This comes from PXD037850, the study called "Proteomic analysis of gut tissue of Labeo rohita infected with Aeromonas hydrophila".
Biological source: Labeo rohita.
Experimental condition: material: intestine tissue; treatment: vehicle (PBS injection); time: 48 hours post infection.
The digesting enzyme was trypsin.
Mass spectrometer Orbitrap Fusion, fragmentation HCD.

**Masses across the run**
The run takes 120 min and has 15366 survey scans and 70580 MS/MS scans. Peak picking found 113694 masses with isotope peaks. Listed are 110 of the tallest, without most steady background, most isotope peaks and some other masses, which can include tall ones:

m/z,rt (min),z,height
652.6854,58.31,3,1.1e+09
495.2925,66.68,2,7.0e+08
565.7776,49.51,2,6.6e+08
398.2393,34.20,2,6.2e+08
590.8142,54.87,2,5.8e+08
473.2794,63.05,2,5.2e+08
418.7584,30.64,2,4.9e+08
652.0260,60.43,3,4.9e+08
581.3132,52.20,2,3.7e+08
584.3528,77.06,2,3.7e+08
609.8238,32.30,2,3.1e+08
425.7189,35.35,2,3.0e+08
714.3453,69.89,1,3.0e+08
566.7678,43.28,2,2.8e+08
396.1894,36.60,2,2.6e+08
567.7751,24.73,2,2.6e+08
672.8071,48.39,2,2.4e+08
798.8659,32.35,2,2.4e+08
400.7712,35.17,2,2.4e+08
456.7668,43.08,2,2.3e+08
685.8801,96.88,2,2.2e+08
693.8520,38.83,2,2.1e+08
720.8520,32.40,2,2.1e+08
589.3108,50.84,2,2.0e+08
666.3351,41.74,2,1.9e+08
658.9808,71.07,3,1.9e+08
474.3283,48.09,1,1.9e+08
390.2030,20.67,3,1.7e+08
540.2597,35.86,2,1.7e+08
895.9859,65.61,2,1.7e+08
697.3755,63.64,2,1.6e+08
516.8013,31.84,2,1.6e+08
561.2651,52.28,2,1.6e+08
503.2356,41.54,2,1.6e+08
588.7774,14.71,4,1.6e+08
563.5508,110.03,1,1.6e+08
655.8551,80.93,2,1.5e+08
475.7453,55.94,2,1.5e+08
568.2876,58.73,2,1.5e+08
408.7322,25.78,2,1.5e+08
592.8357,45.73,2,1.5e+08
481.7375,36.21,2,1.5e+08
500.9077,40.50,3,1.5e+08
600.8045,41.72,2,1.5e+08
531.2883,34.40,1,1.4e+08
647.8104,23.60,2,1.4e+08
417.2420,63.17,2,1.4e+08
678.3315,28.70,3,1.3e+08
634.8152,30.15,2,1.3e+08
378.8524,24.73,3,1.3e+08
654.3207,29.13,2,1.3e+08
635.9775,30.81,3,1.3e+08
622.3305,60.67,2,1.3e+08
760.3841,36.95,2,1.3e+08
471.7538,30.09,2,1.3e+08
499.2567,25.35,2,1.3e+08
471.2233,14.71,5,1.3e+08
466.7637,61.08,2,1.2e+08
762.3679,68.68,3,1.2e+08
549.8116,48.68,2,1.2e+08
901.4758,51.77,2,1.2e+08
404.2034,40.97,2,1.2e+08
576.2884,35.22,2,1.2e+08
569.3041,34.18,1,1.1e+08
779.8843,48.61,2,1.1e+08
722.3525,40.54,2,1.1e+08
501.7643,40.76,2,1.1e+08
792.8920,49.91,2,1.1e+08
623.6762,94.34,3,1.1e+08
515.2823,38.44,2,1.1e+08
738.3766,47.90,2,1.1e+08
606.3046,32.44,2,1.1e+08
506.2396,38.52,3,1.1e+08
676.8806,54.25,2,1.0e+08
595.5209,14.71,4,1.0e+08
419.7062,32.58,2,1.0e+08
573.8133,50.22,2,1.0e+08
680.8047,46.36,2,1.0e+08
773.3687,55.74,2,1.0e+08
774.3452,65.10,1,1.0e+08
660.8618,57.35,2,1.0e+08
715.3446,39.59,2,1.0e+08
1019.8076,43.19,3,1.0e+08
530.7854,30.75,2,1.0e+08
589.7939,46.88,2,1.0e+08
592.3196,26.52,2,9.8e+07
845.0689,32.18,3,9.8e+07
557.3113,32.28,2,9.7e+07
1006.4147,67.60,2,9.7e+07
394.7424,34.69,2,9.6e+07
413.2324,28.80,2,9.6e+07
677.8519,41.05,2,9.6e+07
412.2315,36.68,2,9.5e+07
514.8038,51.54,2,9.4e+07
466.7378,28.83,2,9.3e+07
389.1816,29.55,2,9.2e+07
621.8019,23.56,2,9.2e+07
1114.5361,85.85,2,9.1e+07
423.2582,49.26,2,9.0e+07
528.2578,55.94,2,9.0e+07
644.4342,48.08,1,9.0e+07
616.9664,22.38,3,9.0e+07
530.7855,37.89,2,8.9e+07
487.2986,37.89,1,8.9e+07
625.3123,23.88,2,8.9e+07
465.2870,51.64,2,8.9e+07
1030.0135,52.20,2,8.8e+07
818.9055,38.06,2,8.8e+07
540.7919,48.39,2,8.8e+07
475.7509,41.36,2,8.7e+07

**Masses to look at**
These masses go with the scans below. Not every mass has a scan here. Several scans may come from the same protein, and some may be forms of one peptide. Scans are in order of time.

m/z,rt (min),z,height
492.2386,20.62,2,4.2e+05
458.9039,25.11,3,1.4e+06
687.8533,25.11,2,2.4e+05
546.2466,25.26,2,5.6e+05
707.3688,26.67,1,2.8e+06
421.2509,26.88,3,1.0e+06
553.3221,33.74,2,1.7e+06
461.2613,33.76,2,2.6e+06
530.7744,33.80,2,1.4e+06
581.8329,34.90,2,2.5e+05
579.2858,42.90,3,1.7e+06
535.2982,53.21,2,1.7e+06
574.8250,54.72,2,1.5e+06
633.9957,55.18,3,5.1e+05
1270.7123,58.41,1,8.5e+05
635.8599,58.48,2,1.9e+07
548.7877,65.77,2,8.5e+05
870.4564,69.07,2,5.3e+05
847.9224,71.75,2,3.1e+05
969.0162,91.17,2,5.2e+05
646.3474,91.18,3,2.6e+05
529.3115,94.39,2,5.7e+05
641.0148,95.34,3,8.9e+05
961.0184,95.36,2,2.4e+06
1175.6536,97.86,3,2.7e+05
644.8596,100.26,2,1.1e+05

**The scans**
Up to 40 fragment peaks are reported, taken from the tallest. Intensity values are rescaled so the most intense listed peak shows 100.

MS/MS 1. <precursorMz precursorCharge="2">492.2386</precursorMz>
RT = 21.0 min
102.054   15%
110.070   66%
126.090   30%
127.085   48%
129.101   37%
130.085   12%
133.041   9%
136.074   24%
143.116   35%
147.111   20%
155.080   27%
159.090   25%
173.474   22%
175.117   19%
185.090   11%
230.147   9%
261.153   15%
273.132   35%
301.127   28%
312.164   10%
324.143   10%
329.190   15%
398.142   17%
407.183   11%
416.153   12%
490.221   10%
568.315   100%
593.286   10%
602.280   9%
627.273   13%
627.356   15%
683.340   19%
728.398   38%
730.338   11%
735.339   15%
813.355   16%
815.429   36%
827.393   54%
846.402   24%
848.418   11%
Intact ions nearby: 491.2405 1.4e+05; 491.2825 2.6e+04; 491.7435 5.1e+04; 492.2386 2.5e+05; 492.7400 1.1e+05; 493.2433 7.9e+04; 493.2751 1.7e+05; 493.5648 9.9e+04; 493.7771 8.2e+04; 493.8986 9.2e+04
Putative IDs:
1) HYDPAAPGR (0.99)
Assignments:
- imm H, 110.070
- imm Y, 136.074
- y_1, 175.117
- a_2, 273.132
- b_2, 301.127
- y_3-NH3, 312.164
- y_3, 329.190
- b_3-H2O, 398.142
- b_3, 416.153
- y_6, 568.315
- y_7, 683.340
- y_8, 846.402

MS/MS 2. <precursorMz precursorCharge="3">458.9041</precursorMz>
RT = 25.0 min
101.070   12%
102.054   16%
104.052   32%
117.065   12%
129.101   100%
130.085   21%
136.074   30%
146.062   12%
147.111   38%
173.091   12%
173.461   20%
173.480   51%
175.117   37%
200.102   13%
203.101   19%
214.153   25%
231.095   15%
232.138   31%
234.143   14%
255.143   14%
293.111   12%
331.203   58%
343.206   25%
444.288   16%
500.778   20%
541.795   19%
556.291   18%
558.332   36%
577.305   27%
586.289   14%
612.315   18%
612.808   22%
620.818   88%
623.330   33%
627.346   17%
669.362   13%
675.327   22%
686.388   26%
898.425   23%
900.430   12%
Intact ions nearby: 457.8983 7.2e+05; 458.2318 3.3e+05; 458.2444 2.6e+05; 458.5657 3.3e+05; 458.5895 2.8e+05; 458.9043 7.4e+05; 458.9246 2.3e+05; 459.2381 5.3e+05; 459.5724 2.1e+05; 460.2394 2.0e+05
Putative IDs:
1) SGTEADKQNLVGR (0.99)
Assignments:
- imm Q, 101.070
- imm E, 102.054
- a_2, 117.065
- y_1, 175.117
- y_2, 232.138
- y_3, 331.203
- y_4, 444.288
- y_9++, 500.778
- y_10-H2O++, 556.291
- y_5, 558.332
- y_6-NH3, 669.362
- y_6, 686.388
Probably mixed in: MSVRPSQGGEAPR (3+, m/z 457.90): y_3 343.206, y_6 586.289, y_9 898.425, b_9 900.430

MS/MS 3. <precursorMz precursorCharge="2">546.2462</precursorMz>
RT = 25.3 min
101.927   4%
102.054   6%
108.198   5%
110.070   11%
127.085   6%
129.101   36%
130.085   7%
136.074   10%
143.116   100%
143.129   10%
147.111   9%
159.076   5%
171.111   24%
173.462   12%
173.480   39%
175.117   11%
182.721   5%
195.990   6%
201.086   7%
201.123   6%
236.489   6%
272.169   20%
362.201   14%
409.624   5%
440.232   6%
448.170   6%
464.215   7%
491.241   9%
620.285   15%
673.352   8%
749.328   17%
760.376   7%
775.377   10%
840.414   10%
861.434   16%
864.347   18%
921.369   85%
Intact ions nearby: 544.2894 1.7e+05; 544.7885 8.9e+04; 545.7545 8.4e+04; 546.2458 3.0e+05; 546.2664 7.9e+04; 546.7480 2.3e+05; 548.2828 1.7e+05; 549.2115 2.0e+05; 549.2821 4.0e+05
Putative IDs:
1) GLGDEEEGSAK (0.99)
Assignments:
- imm E, 102.054
- y_1-H2O, 129.101
- y_1-NH3, 130.085
- a_2, 143.116
- y_1, 147.111
- int SA, 159.076
- b_2, 171.111
- y_2-NH3, 201.123
- y_4, 362.201
- y_5, 491.241
- y_6, 620.285
- y_7, 749.328
- y_8, 864.347
- y_9, 921.369

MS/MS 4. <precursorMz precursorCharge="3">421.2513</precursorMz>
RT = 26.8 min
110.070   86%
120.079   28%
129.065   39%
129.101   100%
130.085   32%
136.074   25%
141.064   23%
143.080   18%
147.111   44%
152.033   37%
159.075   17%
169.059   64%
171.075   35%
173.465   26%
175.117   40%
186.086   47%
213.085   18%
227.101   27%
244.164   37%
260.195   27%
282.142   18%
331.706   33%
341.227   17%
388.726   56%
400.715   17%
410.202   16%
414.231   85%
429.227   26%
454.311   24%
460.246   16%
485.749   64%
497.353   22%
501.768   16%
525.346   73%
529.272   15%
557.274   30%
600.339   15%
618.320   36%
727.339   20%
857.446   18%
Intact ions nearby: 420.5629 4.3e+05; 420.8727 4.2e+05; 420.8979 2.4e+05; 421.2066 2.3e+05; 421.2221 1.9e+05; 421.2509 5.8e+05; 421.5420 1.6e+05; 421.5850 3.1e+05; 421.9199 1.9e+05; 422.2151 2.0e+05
Putative IDs:
1) RAILAHNPEIK (0.99)
Assignments:
- imm H, 110.070
- y_1-H2O, 129.101
- y_1-NH3, 130.085
- y_1, 147.111
- y_2, 260.195
- b_6++, 331.706
- b_3, 341.227
- b_7++, 388.726
- b_4, 454.311
- a_5, 497.353
- b_5, 525.346

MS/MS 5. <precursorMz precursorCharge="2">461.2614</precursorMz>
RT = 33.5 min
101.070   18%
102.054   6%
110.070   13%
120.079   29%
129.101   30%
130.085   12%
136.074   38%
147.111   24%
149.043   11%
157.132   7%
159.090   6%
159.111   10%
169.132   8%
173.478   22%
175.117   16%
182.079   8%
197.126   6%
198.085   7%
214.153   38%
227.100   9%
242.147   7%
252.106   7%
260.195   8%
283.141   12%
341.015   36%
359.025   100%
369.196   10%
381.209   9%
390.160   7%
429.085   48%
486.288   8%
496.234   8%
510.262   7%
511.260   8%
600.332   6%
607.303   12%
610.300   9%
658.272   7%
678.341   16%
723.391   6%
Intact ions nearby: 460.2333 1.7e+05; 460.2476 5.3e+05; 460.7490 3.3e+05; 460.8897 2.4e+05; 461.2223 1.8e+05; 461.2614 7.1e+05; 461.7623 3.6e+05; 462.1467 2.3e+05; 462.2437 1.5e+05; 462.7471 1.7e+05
Putative IDs:
1) LAHNPEIK (0.90)
Assignments:
- imm E, 102.054
- imm H, 110.070
- y_1-H2O, 129.101
- y_1-NH3, 130.085
- y_1, 147.111
- a_2, 157.132
- y_2, 260.195
- y_6++, 369.196
- y_4, 486.288
- y_5, 600.332

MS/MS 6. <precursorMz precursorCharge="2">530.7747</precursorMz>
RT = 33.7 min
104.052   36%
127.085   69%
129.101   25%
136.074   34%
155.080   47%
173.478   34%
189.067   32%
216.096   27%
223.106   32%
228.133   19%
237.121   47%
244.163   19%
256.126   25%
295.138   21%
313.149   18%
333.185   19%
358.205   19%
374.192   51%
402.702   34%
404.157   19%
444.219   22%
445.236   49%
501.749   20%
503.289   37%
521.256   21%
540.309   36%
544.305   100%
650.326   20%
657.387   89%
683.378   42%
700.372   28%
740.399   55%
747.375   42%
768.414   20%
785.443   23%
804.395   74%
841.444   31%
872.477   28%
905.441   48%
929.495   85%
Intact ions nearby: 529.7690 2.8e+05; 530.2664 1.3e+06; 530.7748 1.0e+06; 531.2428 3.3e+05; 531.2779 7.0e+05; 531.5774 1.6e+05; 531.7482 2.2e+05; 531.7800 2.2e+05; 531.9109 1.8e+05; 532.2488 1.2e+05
Putative IDs:
1) MGSQIVSGGPK (0.99)
Assignments:
- imm M, 104.052
- y_1-H2O, 129.101
- b_2, 189.067
- y_2, 244.163
- y_4, 358.205
- b_4, 404.157
- y_5, 445.236
- y_6, 544.305
- y_7, 657.387
- y_8-NH3, 768.414
- y_8, 785.443
- y_9, 872.477
- y_10, 929.495

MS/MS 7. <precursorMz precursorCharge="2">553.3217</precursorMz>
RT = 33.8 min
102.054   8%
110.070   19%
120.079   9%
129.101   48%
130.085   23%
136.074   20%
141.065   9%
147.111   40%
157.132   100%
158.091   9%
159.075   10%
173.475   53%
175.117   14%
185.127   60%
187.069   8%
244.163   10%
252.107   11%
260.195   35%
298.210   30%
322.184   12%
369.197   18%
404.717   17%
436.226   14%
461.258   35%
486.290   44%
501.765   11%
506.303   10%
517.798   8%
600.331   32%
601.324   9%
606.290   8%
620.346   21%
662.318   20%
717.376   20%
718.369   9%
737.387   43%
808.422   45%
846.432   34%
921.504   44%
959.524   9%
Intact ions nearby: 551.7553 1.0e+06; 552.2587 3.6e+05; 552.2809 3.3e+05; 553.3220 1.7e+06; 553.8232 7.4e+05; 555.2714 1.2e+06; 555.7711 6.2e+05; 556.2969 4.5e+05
Against scan 4, the neutral mass is about 156.10 Da lighter. The peaks in common include scan 4's y_1 and y_2. Shifted by that mass: that scan's b_3 to 185.127 (b_2 here), b_4 to 298.210 (b_3 here).
Putative IDs:
1) AILAHNPEIK (0.99)
Assignments:
- imm E, 102.054
- imm H, 110.070
- y_1-H2O, 129.101
- y_1-NH3, 130.085
- y_1, 147.111
- a_2, 157.132
- b_2, 185.127
- int HN, 252.107
- y_2, 260.195
- b_3, 298.210
- int LAH, 322.184
- y_6++, 369.197
- y_7++, 404.717
- int LAHN, 436.226
- y_8++, 461.258
- y_4, 486.290
- b_5, 506.303
- y_9++, 517.798
- y_5, 600.331
- b_6, 620.346
- y_6, 737.387
- y_7, 808.422
- b_8, 846.432
- y_8, 921.504
- b_9, 959.524

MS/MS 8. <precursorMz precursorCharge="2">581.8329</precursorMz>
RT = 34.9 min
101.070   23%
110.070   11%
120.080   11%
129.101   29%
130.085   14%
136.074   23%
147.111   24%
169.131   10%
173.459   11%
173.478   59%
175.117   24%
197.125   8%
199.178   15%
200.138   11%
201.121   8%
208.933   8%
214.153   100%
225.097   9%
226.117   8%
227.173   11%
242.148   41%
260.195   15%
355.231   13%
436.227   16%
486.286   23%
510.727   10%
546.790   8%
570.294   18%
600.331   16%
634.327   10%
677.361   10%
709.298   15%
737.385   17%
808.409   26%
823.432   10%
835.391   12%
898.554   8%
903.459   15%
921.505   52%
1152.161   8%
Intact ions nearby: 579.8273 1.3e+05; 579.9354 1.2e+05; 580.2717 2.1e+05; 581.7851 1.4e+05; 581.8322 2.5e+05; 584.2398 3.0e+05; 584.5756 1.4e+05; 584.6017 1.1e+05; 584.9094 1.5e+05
Compared with scan 7, the neutral mass is about 57.02 Da heavier. The peaks in common include that scan's y_1, y_2, y_4, y_5, y_6 and y_8. Moved by the same mass: that scan's b_2 to 242.148, b_3 to 355.231, b_6 to 677.361, b_8 to 903.459.
Putative IDs:
1) (cam)-AILAHNPEIK (0.70)
Assignments:
- a_1, 101.070
- imm H, 110.070
- y_1-H2O, 129.101
- y_1-NH3, 130.085
- y_1, 147.111
- int IL-CO, 199.178
- a_2, 214.153
- int IL, 227.173
- b_2, 242.148
- y_2, 260.195
- b_3, 355.231
- int LAHN, 436.227
- y_4, 486.286
- y_5, 600.331
- b_6, 677.361
- y_6, 737.385
- b_8, 903.459
- y_8, 921.505

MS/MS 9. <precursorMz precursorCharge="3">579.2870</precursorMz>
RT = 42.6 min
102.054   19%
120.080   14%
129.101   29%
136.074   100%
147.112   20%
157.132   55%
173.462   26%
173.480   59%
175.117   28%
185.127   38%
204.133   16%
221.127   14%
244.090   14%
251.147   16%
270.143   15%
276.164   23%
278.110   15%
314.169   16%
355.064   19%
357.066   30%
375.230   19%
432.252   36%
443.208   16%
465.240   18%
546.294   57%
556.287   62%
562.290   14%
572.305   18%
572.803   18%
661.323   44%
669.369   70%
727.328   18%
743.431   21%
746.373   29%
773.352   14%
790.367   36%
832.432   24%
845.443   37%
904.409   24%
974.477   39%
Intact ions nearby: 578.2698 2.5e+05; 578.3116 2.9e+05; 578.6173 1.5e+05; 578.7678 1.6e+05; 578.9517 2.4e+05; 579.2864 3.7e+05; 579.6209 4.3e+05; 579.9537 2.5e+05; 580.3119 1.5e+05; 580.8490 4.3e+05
Putative IDs:
1) KGPC(cam)IIYNEDNGVTR (0.99)
Assignments:
- imm E, 102.054
- imm Y, 136.074
- y_1, 175.117
- int NE, 244.090
- y_2, 276.164
- int YN, 278.110
- y_3, 375.230
- y_4, 432.252
- b_4, 443.208
- y_5, 546.294
- b_5, 556.287
- y_6, 661.323
- b_6, 669.369
- y_12++, 727.328
- y_7, 790.367
- b_7, 832.432
- y_8, 904.409

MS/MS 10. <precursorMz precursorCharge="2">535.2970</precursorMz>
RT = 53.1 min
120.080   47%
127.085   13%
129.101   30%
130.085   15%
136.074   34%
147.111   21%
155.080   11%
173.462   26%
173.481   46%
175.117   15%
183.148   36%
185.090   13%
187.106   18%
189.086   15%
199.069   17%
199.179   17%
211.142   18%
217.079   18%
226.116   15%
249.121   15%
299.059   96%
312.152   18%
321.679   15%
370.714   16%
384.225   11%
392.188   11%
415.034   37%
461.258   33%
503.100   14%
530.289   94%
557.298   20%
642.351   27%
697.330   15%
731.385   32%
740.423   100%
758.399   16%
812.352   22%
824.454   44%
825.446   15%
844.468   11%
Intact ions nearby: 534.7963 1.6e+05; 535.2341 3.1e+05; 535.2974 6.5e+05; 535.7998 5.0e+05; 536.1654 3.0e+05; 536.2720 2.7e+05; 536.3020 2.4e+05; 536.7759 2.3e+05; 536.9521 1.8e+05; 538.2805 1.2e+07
Putative IDs:
1) FPGPITSPPR selected as M+1 (0.90)
2) DTIPIPTGGAK (0.10)
More than one peptide fits the precursor and some of the fragments.
Assignments (first sequence):
- imm F, 120.080
- y_1, 175.117
- y_7++, 384.225
- y_9++, 461.258
- y_5, 557.298
- y_8, 824.454

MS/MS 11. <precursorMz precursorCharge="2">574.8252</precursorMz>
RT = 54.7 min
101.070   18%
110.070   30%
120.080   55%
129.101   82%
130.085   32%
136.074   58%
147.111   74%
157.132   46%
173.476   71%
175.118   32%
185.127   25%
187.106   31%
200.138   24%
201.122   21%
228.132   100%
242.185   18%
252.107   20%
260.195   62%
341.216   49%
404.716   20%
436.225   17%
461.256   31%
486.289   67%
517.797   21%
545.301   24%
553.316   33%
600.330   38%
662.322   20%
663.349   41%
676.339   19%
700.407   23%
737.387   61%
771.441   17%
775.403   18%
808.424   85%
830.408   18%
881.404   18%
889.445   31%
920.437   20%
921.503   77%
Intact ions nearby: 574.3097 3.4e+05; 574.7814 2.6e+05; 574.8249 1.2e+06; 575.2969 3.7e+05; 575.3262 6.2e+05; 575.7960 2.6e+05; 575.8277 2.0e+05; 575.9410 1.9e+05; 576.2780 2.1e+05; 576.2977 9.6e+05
Against scan 7, this peptide measures about 43.01 Da heavier. The peaks in common include scan 7's y_4, y_5, y_6, y_7, y_7++, y_8, y_8++ and y_9++. Moved by the same mass: that scan's b_2 to 228.132, b_3 to 341.216, b_6 to 663.349, b_8 to 889.445.
Putative IDs:
1) (carb)-AILAHNPEIK (0.90)
Assignments:
- imm H, 110.070
- y_1-H2O, 129.101
- y_1-NH3, 130.085
- y_1, 147.111
- int LA-CO, 157.132
- int LA, 185.127
- a_2, 200.138
- b_2, 228.132
- y_2-H2O, 242.185
- int HN, 252.107
- y_2, 260.195
- b_3, 341.216
- y_7++, 404.716
- b_8-H2O++, 436.225
- y_8++, 461.256
- y_4, 486.289
- y_9++, 517.797
- y_5, 600.330
- b_6, 663.349
- y_6, 737.387
- y_7, 808.424
- b_8, 889.445
- y_8, 921.503

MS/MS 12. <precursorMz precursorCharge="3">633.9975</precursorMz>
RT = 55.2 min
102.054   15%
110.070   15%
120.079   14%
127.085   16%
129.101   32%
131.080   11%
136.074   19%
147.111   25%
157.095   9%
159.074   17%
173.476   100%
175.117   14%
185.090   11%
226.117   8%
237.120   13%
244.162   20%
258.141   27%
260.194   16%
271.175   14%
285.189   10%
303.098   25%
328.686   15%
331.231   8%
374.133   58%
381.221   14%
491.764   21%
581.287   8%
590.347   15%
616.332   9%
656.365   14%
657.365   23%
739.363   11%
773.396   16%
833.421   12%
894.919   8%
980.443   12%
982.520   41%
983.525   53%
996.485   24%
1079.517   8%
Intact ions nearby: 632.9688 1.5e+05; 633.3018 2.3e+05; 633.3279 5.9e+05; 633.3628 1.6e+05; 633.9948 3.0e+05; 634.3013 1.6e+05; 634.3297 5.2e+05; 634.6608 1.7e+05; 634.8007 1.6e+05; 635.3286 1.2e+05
Putative IDs:
1) TGVVETTTEPEVYLHPK (0.90)
Assignments:
- imm E, 102.054
- imm H, 110.070
- y_1-H2O, 129.101
- a_2, 131.080
- imm Y, 136.074
- y_1, 147.111
- b_2, 159.074
- y_2, 244.162
- b_3, 258.141
- y_3, 381.221
- y_8++, 491.764
- y_5, 657.365
- int PEVYLH, 739.363
- y_8, 982.520

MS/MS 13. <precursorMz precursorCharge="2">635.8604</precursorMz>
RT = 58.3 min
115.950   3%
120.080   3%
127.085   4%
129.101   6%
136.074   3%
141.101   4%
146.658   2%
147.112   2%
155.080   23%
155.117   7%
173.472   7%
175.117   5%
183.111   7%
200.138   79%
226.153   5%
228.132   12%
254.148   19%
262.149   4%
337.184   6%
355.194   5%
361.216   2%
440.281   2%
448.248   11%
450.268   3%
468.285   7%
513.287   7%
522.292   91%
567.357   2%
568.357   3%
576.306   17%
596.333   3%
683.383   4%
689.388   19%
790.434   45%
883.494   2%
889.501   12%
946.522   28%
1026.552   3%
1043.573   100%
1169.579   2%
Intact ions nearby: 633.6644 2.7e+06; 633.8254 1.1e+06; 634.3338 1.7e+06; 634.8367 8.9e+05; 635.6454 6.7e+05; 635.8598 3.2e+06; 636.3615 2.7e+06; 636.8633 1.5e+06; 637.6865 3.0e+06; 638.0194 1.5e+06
Putative IDs:
1) NIPGVTLQSVSR (0.99)
Assignments:
- int PG-CO, 127.085
- int PG, 155.080
- y_1, 175.117
- a_2, 200.138
- b_2, 228.132
- int PGV, 254.148
- y_2, 262.149
- int PGVT, 355.194
- y_3, 361.216
- y_4, 448.248
- y_10-H2O++, 513.287
- y_10++, 522.292
- y_5, 576.306
- int PGVTLQ, 596.333
- y_6, 689.388
- y_7, 790.434
- y_8, 889.501
- y_9, 946.522
- y_10-NH3, 1026.552
- y_10, 1043.573

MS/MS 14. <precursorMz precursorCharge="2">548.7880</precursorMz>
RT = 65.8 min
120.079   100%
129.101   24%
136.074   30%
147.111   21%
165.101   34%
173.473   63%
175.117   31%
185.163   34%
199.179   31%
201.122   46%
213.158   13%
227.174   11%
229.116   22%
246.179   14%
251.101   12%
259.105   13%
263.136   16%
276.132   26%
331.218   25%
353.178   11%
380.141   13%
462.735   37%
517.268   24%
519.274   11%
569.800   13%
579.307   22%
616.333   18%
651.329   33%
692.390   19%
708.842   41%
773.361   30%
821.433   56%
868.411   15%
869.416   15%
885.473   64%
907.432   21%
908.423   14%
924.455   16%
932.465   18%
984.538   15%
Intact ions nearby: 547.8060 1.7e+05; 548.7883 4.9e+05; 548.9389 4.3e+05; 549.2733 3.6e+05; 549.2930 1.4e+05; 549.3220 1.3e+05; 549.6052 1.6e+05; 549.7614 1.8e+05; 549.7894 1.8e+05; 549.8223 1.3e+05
Putative IDs:
1) FQELGFEVK (0.99)
Assignments:
- imm F, 120.079
- y_1-H2O, 129.101
- y_1, 147.111
- y_2, 246.179
- b_2-NH3, 259.105
- b_2, 276.132
- y_5, 579.307
- y_6, 692.390
- y_7, 821.433
- y_8-NH3, 932.465

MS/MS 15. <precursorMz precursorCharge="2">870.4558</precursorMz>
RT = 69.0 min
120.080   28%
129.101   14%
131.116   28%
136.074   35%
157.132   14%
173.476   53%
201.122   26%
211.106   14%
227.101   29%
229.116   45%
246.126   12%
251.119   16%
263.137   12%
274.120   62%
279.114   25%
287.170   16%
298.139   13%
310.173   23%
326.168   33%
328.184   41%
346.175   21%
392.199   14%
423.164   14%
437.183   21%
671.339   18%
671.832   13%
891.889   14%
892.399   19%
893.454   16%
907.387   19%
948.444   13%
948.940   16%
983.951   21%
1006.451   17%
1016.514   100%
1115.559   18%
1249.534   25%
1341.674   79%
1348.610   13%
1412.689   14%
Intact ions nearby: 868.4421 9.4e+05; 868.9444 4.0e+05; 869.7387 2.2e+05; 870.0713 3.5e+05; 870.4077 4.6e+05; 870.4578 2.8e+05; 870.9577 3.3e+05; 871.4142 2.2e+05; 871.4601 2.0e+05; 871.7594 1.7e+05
Putative IDs:
1) EVVAPEVPAADLTVSDK (0.90)
Assignments:
- y_1-H2O, 129.101
- a_2, 201.122
- b_2-H2O, 211.106
- b_2, 229.116
- int APE, 298.139
- b_3-H2O, 310.173
- int PEV, 326.168
- b_3, 328.184
- y_13++, 671.339
- y_10, 1016.514
- y_13, 1341.674
- y_14, 1412.689

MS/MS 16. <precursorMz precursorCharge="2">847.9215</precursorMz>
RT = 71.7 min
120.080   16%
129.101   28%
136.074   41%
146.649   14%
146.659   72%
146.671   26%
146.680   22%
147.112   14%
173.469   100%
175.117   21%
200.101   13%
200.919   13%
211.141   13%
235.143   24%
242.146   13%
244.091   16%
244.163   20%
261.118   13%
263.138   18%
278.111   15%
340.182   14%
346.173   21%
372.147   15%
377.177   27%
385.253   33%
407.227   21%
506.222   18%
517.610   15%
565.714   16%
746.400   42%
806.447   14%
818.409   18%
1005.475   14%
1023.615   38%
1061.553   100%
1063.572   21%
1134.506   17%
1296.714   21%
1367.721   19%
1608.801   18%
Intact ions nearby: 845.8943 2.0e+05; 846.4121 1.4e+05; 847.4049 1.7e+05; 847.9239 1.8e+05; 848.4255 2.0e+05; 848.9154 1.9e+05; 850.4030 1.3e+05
Putative IDs:
1) VYNEQPAFPLEYPK (0.95)
Assignments:
- imm F, 120.080
- y_1-H2O, 129.101
- imm Y, 136.074
- y_1, 147.112
- a_2, 235.143
- y_2, 244.163
- b_2, 263.138
- int PLE, 340.182
- int NEQ, 372.147
- b_3, 377.177
- y_3, 407.227
- b_4, 506.222
- y_6, 746.400
- y_9, 1061.553

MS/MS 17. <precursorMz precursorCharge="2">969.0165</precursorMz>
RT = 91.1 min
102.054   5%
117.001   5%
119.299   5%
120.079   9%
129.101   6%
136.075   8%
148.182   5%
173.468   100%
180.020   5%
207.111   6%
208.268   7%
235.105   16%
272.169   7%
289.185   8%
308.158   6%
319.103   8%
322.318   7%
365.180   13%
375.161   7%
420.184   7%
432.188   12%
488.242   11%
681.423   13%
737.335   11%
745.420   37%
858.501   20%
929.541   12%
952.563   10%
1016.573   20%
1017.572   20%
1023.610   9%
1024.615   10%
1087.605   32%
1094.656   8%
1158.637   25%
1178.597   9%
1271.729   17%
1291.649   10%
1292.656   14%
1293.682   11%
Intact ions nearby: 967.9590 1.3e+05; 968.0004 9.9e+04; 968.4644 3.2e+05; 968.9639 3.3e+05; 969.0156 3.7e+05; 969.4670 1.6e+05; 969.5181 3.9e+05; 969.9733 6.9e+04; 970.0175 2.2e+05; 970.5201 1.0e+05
Putative IDs:
1) YAIC(cam)SALAASALPALVM(ox)AK (0.99)
Assignments:
- y_1-H2O, 129.101
- imm Y, 136.075
- a_2, 207.111
- b_2, 235.105
- int C(cam)SA, 319.103
- y_3, 365.180
- int AIC(cam)S, 432.188
- y_7-CH4SO, 681.423
- y_7, 745.420
- y_8, 858.501
- y_9, 929.541
- y_10, 1016.573
- y_10 13C, 1017.572
- y_11-CH4SO, 1023.610
- y_11-CH4SO 13C, 1024.615
- y_11, 1087.605
- y_12, 1158.637
- y_13, 1271.729

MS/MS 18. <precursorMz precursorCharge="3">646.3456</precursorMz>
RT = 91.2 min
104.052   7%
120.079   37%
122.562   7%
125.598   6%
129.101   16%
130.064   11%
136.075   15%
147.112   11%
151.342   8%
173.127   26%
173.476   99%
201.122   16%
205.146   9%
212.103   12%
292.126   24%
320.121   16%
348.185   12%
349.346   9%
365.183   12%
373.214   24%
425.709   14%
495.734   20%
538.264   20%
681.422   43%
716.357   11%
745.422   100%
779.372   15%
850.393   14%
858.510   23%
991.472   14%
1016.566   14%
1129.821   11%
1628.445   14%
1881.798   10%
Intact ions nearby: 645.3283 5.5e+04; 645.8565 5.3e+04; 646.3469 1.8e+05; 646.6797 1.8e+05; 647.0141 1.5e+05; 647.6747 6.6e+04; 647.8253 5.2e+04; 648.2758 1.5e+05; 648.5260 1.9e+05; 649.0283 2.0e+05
The same neutral mass as scan 17, at another charge and at about the same time. Shared peaks include that scan's y_3, y_7, y_8 and y_10.
Putative IDs:
1) YAIC(cam)SALAASALPALVM(ox)AK (0.90)
Assignments:
- imm M, 104.052
- y_1-H2O, 129.101
- imm Y, 136.075
- y_1, 147.112
- y_2-NH3, 201.122
- b_3, 348.185
- y_3, 365.183
- y_7++, 373.214
- y_7-CH4SO, 681.422
- y_7, 745.422
- b_7, 779.372
- b_8, 850.393
- y_8, 858.510
- y_10, 1016.566

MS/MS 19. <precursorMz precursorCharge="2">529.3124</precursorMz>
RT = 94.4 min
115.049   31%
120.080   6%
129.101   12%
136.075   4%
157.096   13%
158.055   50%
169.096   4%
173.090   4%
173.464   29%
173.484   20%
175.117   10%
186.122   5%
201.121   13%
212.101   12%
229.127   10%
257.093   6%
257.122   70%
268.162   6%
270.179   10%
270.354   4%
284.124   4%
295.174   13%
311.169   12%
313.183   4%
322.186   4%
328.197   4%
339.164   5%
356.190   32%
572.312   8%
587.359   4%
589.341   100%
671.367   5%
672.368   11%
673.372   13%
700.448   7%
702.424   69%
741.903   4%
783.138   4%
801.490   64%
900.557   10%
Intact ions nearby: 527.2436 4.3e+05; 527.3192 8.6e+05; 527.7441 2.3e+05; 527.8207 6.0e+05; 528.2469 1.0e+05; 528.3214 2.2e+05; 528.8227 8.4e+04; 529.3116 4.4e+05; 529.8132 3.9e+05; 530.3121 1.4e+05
Putative IDs:
1) (carb)-NVVLPAVFR (0.85)
Assignments:
- imm F, 120.080
- b_1, 158.055
- int PA, 169.096
- y_1, 175.117
- a_2, 229.127
- b_2, 257.122
- int PAV, 268.162
- y_5++, 295.174
- y_2, 322.186
- a_3, 328.197
- b_3-NH3, 339.164
- b_3, 356.190
- y_5-NH3, 572.312
- y_5, 589.341
- y_6, 702.424
- y_7, 801.490
- y_8, 900.557

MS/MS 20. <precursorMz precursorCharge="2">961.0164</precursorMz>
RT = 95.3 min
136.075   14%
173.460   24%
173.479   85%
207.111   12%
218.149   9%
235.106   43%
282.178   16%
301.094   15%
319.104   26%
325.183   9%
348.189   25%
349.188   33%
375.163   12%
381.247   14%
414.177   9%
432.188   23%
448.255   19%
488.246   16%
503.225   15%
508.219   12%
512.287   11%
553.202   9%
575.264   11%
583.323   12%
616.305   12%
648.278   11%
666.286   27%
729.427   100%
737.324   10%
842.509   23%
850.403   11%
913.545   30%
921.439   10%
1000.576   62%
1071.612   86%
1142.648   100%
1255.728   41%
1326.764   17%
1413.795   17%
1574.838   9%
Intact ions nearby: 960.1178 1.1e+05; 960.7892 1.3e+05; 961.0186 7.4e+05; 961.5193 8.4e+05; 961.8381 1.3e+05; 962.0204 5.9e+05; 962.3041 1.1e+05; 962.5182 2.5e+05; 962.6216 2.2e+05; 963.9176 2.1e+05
Relative to scan 18, the neutral mass is about 16.00 Da lighter. Shared peaks include scan 18's b_3 and b_8. Moved by the same mass: that scan's y_3 to 349.188, y_7 to 729.427, y_8 to 842.509, y_10 to 1000.576.
Putative IDs:
1) YAIC(cam)SALAASALPALVMAK (0.99)
Assignments:
- imm Y, 136.075
- a_2, 207.111
- y_2, 218.149
- b_2, 235.106
- int ALP, 282.178
- int C(cam)SA-H2O, 301.094
- int C(cam)SA, 319.104
- b_3, 348.189
- y_3, 349.188
- int PALV, 381.247
- int AIC(cam)S, 432.188
- y_4, 448.255
- b_4, 508.219
- int PALVM, 512.287
- int PALVMA, 583.323
- b_6-H2O, 648.278
- b_6, 666.286
- y_7, 729.427
- y_8, 842.509
- b_8, 850.403
- y_9, 913.545
- b_9, 921.439
- y_10, 1000.576
- y_11, 1071.612
- y_12, 1142.648
- y_13, 1255.728
- y_14, 1326.764
- y_15, 1413.795

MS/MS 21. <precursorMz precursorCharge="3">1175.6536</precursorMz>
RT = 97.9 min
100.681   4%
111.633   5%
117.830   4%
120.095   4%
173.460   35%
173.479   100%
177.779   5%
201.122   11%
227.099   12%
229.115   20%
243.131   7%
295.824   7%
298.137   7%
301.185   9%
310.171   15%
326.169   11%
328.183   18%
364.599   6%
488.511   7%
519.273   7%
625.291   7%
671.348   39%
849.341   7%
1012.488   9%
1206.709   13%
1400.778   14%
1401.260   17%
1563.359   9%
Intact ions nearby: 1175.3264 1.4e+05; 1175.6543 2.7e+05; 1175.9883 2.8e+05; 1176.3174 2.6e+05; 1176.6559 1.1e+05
Putative IDs:
1) EVVAPEVPAADLTVSDKAPLLSDPILLVPIC(cam)PGK selected as M+1 (0.60)
Assignments:
- a_2, 201.122
- b_2, 229.115
- int APE, 298.137
- y_3, 301.185
- b_3-H2O, 310.171
- int PEV, 326.169
- b_3, 328.183
- y_6, 671.348
- y_11, 1206.709
- y_27++, 1400.778
- y_30++, 1563.359

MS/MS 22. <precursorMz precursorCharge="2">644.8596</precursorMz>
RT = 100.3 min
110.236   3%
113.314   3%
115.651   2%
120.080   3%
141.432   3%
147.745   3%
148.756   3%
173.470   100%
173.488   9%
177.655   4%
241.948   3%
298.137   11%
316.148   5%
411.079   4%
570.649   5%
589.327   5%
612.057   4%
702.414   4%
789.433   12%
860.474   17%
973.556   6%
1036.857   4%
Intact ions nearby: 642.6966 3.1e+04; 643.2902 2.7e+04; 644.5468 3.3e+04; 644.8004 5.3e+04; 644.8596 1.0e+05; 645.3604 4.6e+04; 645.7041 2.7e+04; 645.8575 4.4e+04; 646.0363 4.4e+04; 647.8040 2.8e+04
Putative IDs:
1) DSLLASLLDSVR (0.90)
Assignments:
- b_3-H2O, 298.137
- b_3, 316.148
- y_5, 589.327
- y_6, 702.414
- y_7, 789.433
- y_8, 860.474
- y_9, 973.556

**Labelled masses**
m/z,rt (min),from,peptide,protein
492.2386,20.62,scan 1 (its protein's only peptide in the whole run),HYDPAAPGR,NADH-quinone oxidoreductase subunit H (A0ABQ8MXH4) (rests on one peptide)
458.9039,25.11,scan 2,SGTEADKQNLVGR,Caspase-6 (A0ABQ8L7Y8)
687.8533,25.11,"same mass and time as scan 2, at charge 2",SGTEADKQNLVGR,Caspase-6 (A0ABQ8L7Y8)
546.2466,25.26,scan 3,GLGDEEEGSAK,Interferon-inducible GTPase 5 (A0ABQ8LQR8)
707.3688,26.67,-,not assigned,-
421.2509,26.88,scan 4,RAILAHNPEIK,60S ribosomal L4 (A0A498MG21)
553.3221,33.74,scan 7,AILAHNPEIK,60S ribosomal L4 (A0A498MG21)
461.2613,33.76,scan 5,LAHNPEIK,60S ribosomal L4 (A0A498MG21)
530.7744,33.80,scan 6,MGSQIVSGGPK,Uncharacterized protein (A0ABQ8MWK7)
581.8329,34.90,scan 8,(cam)-AILAHNPEIK (uncertain),"60S ribosomal L4 (A0A498MG21), if the peptide is right"
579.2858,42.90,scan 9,KGPC(cam)IIYNEDNGVTR,60S ribosomal L4 (A0A498MG21)
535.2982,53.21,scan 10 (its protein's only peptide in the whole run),FPGPITSPPR selected as M+1,1-acyl-sn-glycerol-3-phosphate acyltransferase delta (A0A498LH37) (rests on one peptide)
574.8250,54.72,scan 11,(carb)-AILAHNPEIK,60S ribosomal L4 (A0A498MG21)
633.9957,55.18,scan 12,TGVVETTTEPEVYLHPK,Interferon-inducible GTPase 5 (A0ABQ8LQR8)
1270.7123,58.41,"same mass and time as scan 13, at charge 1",NIPGVTLQSVSR,60S ribosomal L4 (A0A498MG21)
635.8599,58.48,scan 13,NIPGVTLQSVSR,60S ribosomal L4 (A0A498MG21)
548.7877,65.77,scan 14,FQELGFEVK,Caspase-6 (A0ABQ8L7Y8)
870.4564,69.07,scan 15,EVVAPEVPAADLTVSDK,Uncharacterized protein (A0ABQ8MWK7)
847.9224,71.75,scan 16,VYNEQPAFPLEYPK,J domain-containing protein (A0ABQ8LF64)
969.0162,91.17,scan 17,YAIC(cam)SALAASALPALVM(ox)AK,60S ribosomal L4 (A0A498MG21)
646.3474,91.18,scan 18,YAIC(cam)SALAASALPALVM(ox)AK,60S ribosomal L4 (A0A498MG21)
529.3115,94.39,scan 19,(carb)-NVVLPAVFR,60S ribosomal L4 (A0A498MG21)
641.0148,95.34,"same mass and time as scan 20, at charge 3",YAIC(cam)SALAASALPALVMAK,60S ribosomal L4 (A0A498MG21)
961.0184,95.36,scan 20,YAIC(cam)SALAASALPALVMAK,60S ribosomal L4 (A0A498MG21)
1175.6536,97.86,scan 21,EVVAPEVPAADLTVSDKAPLLSDPILLVPIC(cam)PGK selected as M+1 (uncertain),"Uncharacterized protein (A0ABQ8MWK7), if the peptide is right"
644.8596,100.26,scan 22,DSLLASLLDSVR,J domain-containing protein (A0ABQ8LF64)

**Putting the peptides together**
- Scans 2 and 14: 2 peptides of Caspase-6 (H4Q32_029001, A0ABQ8L7Y8). These scans cover residues 75-96 of its 300 residues.
- Scans 3 and 12: 2 peptides of Interferon-inducible GTPase 5 (H4Q32_006337, A0ABQ8LQR8). These scans cover residues 66-76 and 465-481 of its 776 residues.
- Scans 4, 5, 7, 9, 11, 13, 17, 18, 19 and 20: 7 peptides of 60S ribosomal L4 (ROHU_036962, A0A498MG21). These scans cover residues 21-29, 122-140, 205-219, 223-234 and 338-348 of its 375 residues. Scan 8 may belong here too.
- Scans 6 and 15: 2 peptides of Uncharacterized protein (H4Q32_003666, A0ABQ8MWK7). These scans cover residues 1107-1117 and 1219-1235 of its 1256 residues. Scan 21 may belong here too.
- Scans 16 and 22: 2 peptides of J domain-containing protein (H4Q32_020591, A0ABQ8LF64). These scans cover residues 491-502 and 2016-2029 of its 2600 residues.